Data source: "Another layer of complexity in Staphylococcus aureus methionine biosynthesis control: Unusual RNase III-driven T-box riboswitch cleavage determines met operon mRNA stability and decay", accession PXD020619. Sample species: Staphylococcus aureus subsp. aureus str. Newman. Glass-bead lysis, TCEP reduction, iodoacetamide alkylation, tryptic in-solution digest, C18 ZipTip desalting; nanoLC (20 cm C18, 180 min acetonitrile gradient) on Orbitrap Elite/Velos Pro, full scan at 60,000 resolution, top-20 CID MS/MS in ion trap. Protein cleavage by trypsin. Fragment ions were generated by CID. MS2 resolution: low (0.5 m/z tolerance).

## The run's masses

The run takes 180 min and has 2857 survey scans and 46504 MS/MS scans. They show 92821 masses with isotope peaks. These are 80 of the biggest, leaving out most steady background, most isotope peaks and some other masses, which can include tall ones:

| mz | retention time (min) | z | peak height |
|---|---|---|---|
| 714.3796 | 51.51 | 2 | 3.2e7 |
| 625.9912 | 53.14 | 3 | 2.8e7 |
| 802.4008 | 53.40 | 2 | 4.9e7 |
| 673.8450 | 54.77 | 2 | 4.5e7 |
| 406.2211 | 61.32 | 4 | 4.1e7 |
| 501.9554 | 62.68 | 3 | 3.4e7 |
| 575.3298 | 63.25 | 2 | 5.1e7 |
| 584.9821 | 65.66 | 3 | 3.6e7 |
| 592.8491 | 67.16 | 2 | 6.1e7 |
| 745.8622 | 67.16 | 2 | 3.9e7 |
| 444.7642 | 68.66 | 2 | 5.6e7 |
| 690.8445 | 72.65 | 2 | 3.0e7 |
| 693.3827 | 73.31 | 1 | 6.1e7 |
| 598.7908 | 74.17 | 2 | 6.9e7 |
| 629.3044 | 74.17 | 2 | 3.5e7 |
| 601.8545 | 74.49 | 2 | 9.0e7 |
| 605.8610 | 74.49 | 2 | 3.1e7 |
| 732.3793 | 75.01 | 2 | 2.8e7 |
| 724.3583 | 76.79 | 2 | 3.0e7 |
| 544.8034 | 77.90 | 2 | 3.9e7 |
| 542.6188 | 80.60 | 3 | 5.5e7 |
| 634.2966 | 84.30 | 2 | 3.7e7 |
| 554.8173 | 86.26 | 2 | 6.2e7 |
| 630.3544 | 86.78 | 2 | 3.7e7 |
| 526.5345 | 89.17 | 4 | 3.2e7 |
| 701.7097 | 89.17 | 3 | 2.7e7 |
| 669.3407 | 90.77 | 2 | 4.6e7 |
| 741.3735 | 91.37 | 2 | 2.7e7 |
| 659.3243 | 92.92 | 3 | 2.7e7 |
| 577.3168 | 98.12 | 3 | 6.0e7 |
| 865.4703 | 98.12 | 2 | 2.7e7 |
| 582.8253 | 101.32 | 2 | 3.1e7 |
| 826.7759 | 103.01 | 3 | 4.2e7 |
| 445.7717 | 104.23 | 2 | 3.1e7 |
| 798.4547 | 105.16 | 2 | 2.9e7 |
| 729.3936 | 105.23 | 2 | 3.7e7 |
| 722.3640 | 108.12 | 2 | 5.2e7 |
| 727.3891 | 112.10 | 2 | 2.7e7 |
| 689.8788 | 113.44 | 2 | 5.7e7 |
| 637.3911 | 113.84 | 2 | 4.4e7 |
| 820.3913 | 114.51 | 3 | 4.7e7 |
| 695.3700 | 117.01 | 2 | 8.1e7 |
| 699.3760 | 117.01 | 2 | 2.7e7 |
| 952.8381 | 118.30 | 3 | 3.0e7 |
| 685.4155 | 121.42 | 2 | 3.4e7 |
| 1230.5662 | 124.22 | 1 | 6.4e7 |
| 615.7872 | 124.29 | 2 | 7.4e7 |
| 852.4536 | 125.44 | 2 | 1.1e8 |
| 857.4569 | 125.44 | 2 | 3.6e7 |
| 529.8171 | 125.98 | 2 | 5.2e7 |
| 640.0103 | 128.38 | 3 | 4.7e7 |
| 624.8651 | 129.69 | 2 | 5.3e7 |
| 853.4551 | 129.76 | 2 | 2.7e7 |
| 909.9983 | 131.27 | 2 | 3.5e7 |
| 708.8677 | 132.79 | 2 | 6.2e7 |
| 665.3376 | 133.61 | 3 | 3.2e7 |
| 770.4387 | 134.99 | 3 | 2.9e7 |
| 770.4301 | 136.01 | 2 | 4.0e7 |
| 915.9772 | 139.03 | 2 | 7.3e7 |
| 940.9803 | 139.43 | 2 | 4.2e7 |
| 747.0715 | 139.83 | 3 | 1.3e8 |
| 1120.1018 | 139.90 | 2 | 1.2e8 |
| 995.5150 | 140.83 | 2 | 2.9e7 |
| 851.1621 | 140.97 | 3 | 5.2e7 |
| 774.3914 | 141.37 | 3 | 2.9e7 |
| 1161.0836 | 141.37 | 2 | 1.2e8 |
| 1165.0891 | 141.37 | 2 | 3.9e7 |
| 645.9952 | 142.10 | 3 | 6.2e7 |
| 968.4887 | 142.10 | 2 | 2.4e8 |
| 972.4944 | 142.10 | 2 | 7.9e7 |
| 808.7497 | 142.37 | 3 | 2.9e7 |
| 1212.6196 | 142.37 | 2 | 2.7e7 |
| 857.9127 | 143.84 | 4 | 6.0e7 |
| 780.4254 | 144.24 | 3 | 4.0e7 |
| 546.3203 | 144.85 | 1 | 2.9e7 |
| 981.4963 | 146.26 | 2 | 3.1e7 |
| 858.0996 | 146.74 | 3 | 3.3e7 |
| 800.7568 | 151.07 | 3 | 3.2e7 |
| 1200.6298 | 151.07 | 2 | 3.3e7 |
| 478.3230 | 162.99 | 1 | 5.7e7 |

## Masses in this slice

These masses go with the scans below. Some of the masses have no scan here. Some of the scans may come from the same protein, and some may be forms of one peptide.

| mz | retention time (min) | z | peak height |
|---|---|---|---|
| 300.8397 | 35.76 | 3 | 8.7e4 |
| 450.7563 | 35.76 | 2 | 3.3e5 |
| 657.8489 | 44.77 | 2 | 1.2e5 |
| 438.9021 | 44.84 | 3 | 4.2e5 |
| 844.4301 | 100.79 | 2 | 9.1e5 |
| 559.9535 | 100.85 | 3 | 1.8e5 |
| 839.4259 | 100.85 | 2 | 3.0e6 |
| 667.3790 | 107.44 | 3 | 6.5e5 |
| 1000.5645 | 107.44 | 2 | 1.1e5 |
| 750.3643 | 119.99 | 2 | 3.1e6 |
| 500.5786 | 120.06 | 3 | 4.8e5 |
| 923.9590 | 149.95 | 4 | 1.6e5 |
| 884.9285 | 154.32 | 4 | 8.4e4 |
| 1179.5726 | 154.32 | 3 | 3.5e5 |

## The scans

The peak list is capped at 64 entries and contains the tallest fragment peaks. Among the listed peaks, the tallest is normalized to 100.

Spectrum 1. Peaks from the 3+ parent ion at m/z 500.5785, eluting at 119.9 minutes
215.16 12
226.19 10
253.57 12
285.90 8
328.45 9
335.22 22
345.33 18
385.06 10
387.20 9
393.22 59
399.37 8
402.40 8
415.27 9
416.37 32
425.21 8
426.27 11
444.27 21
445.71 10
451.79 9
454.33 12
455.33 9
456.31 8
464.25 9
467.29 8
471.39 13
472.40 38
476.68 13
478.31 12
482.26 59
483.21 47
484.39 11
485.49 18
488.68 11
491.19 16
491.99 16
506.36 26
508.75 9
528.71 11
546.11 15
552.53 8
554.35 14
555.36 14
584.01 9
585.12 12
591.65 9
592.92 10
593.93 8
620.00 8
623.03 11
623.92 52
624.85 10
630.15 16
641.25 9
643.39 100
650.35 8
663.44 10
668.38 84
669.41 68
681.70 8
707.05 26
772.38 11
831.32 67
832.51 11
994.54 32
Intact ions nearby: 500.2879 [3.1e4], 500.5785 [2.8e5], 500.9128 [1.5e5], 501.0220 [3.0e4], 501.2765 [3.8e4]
Labelled peaks: 393.22 = y3, 506.36 = y4, 669.41 = y5, 643.39 = y10²⁺, 215.16 = b2, 668.38 = b6, 831.32 = b7, 416.37 = b7²⁺, 994.54 = b8, 554.35 = b9²⁺, 620.00 = b10²⁺, 663.44 = b11²⁺, 650.35 = b6-H2O, 399.37 = a4
Assignment: VDPDQLYYLMSR
Match confidence: very high

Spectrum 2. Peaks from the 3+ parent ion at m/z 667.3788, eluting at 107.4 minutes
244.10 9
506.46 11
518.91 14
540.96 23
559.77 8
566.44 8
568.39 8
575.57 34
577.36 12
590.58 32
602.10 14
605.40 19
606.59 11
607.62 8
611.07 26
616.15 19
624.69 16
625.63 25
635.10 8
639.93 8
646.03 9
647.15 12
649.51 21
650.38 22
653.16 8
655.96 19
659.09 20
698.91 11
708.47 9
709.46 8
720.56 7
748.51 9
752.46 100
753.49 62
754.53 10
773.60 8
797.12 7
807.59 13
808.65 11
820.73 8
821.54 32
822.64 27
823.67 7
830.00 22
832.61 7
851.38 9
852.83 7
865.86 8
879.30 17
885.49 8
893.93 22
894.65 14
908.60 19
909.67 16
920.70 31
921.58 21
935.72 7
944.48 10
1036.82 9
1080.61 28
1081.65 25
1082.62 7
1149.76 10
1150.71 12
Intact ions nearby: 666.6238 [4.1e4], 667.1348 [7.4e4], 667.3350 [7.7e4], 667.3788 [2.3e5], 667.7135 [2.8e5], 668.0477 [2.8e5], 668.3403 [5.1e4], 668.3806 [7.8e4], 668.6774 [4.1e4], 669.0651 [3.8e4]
Labelled peaks: 244.10 = y2, 506.46 = y4, 605.40 = y5, 752.46 = y6, 908.60 = y8, 1080.61 = y10, 540.96 = y10²⁺, 590.58 = y11²⁺, 647.15 = y12²⁺, 708.47 = b7, 821.54 = b8, 920.70 = b9, 1149.76 = b12, 575.57 = b12²⁺, 879.30 = b17²⁺, 820.73 = b16-H2O²⁺, 753.49 = y6 M+1, 921.58 = b9 M+1
Assignment: ITALHTALVN[+0.9840]GGVFVYVPK
Match confidence: high

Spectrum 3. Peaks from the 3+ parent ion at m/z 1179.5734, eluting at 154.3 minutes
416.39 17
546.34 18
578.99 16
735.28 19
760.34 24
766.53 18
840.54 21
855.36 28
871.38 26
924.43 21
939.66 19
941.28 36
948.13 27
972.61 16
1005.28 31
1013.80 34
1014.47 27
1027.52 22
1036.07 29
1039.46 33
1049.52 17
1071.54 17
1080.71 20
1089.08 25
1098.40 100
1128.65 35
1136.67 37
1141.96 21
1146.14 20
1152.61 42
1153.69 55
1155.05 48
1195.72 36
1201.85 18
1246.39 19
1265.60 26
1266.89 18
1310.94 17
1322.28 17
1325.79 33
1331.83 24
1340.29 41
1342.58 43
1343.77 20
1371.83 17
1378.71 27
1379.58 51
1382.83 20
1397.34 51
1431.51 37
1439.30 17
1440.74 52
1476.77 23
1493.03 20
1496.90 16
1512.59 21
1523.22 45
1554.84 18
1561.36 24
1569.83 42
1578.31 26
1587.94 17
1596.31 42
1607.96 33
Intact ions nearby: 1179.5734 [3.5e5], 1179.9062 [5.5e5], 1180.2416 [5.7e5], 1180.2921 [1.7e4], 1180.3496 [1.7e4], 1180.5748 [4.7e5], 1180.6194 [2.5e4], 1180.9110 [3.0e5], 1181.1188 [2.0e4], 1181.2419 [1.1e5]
Labelled peaks: 1152.61 = y10, 1265.60 = y11, 1378.71 = y12, 1098.40 = y20²⁺, 1155.05 = y21²⁺, 1340.29 = y24²⁺, 1342.58 = b13, 1512.59 = b15, 1136.67 = b22²⁺, 1089.08 = y20-H2O²⁺, 840.54 = b9-H2O, 972.61 = b19²⁺ or b10, 1343.77 = b13 M+1
Assignment: GITEADASINWALGLMNEGSQIIDNTTNLFGDR
Match confidence: high

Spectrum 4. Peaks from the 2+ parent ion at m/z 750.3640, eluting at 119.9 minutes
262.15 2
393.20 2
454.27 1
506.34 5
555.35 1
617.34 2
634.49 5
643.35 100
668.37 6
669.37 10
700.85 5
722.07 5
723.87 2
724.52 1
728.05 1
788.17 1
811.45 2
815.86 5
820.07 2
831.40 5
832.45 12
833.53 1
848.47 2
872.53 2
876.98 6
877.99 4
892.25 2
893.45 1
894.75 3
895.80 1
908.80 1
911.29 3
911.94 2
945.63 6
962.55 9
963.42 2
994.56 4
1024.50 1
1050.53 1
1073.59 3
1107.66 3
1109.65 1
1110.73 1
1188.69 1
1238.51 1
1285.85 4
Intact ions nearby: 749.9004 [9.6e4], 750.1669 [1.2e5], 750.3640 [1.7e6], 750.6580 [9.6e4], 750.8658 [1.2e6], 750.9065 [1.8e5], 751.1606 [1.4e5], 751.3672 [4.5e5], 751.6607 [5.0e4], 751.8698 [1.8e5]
The same neutral mass as scan 1, at another charge and at about the same time. Recurring here: that scan's b6, b7, b8, y3, y4, y5 and y10²⁺.
Labelled peaks: 262.15 = y2, 393.20 = y3, 506.34 = y4, 669.37 = y5, 832.45 = y6, 945.63 = y7, 1073.59 = y8, 643.35 = y10²⁺, 700.85 = y11²⁺, 668.37 = b6, 831.40 = b7, 994.56 = b8, 1107.66 = b9, 634.49 = y10-H2O²⁺, 833.53 = y6 M+1
Assignment: VDPDQLYYLMSR
Match confidence: very high

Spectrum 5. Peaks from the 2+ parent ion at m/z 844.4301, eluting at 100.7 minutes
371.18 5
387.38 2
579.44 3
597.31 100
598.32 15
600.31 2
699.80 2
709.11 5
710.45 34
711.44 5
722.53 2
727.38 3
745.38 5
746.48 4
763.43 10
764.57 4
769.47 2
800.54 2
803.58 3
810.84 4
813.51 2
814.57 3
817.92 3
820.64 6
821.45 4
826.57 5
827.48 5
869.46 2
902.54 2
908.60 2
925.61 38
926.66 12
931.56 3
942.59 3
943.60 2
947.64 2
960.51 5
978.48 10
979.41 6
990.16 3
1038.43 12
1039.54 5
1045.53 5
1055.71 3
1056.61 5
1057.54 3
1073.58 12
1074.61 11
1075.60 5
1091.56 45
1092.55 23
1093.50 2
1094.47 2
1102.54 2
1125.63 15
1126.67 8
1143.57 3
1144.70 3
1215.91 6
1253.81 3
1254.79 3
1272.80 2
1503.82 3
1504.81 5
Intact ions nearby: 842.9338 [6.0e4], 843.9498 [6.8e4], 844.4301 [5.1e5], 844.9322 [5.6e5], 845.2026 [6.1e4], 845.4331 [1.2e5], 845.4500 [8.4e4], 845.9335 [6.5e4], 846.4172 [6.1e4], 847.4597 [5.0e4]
Labelled peaks: 371.18 = y3, 597.31 = y5, 710.45 = y6, 925.61 = y8, 1038.43 = y9, 1125.63 = y10, 1253.81 = y11, 763.43 = b7, 978.48 = b9, 1091.56 = b10, 1503.82 = b14, 745.38 = b7-H2O, 960.51 = b9-H2O, 1073.58 = b10-H2O, 598.32 = y5 M+1, 711.44 = y6 M+1, 764.57 = b7 M+1, 926.66 = y8 M+1, 979.41 = b9 M+1, 1039.54 = y9 M+1, 1092.55 = b10 M+1, 1126.67 = y10 M+1
Assignment: GDVYQSLSQLPESVR[+10.0083]
Match confidence: very high

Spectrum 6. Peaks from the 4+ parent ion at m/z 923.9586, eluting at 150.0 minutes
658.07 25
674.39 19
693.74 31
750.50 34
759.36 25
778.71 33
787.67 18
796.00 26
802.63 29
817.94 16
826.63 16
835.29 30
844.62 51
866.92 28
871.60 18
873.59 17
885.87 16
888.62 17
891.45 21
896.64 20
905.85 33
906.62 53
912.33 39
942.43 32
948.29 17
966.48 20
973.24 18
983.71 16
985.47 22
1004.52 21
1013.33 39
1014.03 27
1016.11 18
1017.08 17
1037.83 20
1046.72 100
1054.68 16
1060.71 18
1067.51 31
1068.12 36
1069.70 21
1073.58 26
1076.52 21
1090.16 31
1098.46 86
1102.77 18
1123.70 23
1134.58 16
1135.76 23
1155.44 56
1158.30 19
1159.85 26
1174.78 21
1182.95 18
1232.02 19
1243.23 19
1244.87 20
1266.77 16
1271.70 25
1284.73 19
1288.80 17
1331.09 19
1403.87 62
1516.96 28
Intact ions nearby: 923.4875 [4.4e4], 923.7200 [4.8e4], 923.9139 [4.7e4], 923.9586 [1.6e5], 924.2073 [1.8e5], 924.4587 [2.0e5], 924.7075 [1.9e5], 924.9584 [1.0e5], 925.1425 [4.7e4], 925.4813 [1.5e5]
Labelled peaks: 1013.33 = y18²⁺, 1069.70 = y19²⁺, 1098.46 = y20²⁺, 658.07 = b12²⁺, 693.74 = b13²⁺, 778.71 = b15²⁺, 1158.30 = b22²⁺, 1134.58 = y10-H2O
Assignment: RGITEADASINWALGLMNEGSQIIDNTTNLFGDR
Match confidence: low

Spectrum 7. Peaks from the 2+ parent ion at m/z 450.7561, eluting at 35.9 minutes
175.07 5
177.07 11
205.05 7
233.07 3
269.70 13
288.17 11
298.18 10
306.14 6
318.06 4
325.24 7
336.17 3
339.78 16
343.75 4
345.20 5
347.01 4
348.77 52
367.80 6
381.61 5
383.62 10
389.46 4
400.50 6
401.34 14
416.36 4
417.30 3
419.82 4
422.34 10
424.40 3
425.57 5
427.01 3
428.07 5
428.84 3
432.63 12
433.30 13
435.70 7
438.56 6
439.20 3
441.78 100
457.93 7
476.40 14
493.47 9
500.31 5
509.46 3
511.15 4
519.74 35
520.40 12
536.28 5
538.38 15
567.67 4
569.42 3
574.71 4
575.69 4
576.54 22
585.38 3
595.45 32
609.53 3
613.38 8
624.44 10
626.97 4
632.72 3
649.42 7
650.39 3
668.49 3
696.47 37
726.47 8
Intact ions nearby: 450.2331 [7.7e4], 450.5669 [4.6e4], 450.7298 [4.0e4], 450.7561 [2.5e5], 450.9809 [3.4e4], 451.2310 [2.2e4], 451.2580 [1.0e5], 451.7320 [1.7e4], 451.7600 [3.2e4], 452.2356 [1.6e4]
Labelled peaks: 175.07 = y1, 401.34 = y3, 538.38 = y4, 269.70 = y4²⁺, 595.45 = y5, 696.47 = y6, 348.77 = y6²⁺, 422.34 = y7²⁺, 205.05 = b2, 306.14 = b3, 500.31 = b5, 613.38 = b6, 726.47 = b7, 520.40 = y4-H2O, 339.78 = y6-H2O²⁺, 345.20 = b4-H2O, 177.07 = a2, 585.38 = a6, 288.17 = b3-H2O or y2, 298.18 = y5²⁺ or b6-H2O²⁺, 441.78 = precursor-H2O²⁺
Assignment: GFTGHIIR
Match confidence: very high

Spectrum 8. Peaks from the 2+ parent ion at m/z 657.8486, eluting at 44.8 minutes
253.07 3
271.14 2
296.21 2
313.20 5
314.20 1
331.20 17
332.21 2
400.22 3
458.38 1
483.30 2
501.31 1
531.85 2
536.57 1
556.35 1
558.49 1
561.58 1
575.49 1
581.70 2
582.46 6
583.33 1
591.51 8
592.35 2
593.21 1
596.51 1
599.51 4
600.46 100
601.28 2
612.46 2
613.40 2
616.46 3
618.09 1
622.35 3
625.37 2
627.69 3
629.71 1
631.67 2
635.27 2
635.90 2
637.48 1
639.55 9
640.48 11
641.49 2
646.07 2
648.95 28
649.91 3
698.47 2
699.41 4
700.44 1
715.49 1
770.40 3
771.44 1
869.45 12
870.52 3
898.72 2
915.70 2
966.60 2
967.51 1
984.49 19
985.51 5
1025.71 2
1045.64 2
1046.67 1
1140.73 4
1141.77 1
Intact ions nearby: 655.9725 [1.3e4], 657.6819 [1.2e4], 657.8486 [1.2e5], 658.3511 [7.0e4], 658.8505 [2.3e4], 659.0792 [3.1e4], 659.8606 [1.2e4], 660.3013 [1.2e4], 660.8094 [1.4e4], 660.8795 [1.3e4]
Labelled peaks: 331.20 = y2, 616.46 = y5, 531.85 = y9²⁺, 600.46 = y10²⁺, 253.07 = b2, 400.22 = b3, 699.41 = b6, 770.40 = b7, 869.45 = b8, 984.49 = b9, 1140.73 = b10, 313.20 = y2-H2O, 1045.64 = y9-NH3, 591.51 = y10-H2O²⁺, 483.30 = b4-H2O, 966.60 = b9-H2O, 648.95 = precursor-H2O²⁺, 700.44 = b6 M+1, 771.44 = b7 M+1, 870.52 = b8 M+1, 967.51 = b9-H2O M+1, 985.51 = b9 M+1, 1046.67 = y9-NH3 M+1, 1141.77 = b10 M+1
Assignment: DHFTVVAVDRR
Match confidence: very high

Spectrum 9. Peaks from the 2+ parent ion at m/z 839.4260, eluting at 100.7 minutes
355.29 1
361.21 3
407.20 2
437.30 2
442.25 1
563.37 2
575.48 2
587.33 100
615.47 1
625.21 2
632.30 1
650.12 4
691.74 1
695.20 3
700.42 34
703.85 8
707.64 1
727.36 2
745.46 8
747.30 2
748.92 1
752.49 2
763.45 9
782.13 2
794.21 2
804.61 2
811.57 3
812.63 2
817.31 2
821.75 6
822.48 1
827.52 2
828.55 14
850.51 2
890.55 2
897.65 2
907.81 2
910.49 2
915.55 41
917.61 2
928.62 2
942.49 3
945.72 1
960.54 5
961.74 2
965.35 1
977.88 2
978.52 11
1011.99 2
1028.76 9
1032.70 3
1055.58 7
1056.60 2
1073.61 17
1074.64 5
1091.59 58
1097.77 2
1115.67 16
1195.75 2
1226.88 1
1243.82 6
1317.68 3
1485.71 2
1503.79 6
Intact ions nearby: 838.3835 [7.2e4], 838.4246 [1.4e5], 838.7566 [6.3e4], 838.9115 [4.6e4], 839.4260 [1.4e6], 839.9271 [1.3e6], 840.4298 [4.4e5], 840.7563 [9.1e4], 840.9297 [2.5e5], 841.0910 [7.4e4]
Compared with scan 5, this peptide measures about 10.01 Da lighter. Shared peaks include that scan's b7, b9, b10 and b14. Moved by the same mass: that scan's y3 to 361.21, y5 to 587.33, y6 to 700.42, y8 to 915.55, y9 to 1028.76.
Labelled peaks: 361.21 = y3, 587.33 = y5, 700.42 = y6, 828.55 = y7, 915.55 = y8, 1028.76 = y9, 1115.67 = y10, 1243.82 = y11, 703.85 = y12²⁺, 563.37 = b5, 763.45 = b7, 978.52 = b9, 1091.59 = b10, 1317.68 = b12, 1503.79 = b14, 811.57 = y7-NH3, 897.65 = y8-H2O, 745.46 = b7-H2O, 960.54 = b9-H2O, 1073.61 = b10-H2O, 1485.71 = b14-H2O, 407.20 = a4, 812.63 = y7-NH3 M+1
Assignment: GDVYQSLSQLPESVR
Match confidence: very high

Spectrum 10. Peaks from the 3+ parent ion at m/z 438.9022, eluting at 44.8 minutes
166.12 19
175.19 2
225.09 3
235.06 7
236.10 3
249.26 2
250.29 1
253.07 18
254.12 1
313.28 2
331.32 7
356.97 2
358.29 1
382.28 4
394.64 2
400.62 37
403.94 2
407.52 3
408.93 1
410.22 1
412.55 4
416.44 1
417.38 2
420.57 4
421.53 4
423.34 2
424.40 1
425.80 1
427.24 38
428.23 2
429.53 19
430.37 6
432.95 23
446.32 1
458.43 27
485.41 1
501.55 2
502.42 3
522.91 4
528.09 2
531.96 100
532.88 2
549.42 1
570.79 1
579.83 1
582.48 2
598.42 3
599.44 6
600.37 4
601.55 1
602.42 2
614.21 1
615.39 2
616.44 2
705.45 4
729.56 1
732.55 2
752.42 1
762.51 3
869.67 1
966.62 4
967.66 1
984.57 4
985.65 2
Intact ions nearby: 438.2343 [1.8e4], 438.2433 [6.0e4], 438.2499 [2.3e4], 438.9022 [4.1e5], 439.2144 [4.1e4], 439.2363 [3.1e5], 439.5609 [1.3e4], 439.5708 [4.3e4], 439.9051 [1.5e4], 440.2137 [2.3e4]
Same neutral mass as scan 8, in a different charge state and at about the same time. The peaks in common include that scan's b2, b9, y2, y5 and y9²⁺.
Labelled peaks: 175.19 = y1, 331.32 = y2, 166.12 = y2²⁺, 616.44 = y5, 458.43 = y8²⁺, 531.96 = y9²⁺, 400.62 = y10³⁺, 253.07 = b2, 984.57 = b9, 598.42 = y5-H2O, 599.44 = y5-NH3, 522.91 = y9-H2O²⁺, 235.06 = b2-H2O, 382.28 = b3-H2O, 966.62 = b9-H2O, 225.09 = a2, 432.95 = precursor-H2O³⁺, 967.66 = b9-H2O M+1, 985.65 = b9 M+1
Assignment: DHFTVVAVDRR
Match confidence: very high

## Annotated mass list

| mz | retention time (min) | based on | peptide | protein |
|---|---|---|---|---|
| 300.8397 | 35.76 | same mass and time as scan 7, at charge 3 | GFTGHIIR | sufD |
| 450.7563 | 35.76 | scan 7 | GFTGHIIR | sufD |
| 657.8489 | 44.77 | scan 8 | DHFTVVAVDRR | SAV2581 |
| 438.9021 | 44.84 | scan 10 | DHFTVVAVDRR | SAV2581 |
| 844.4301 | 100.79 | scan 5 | GDVYQSLSQLPESVR[+10.0083] | sufD |
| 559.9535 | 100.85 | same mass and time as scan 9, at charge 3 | GDVYQSLSQLPESVR | sufD |
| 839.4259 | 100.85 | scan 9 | GDVYQSLSQLPESVR | sufD |
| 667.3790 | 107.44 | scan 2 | ITALHTALVN[+0.9840]GGVFVYVPK | sufD |
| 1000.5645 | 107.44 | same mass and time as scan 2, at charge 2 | ITALHTALVN[+0.9840]GGVFVYVPK | sufD |
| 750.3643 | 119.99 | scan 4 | VDPDQLYYLMSR | sufD |
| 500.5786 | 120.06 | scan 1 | VDPDQLYYLMSR | sufD |
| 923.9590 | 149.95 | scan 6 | RGITEADASINWALGLMNEGSQIIDNTTNLFGDR (uncertain) | sufD, if the peptide is right |
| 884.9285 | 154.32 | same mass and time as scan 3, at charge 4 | GITEADASINWALGLMNEGSQIIDNTTNLFGDR | sufD |
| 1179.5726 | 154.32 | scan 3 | GITEADASINWALGLMNEGSQIIDNTTNLFGDR | sufD |

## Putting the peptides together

- Scans 1, 2, 3, 4, 5, 7 and 9: 5 peptides of FeS assembly protein SufD (sufD, A0A0H3KFA1). These scans cover residues 65-79, 144-162, 239-246, 248-280 and 382-393 of its 435 residues. Scan 6 may belong here too.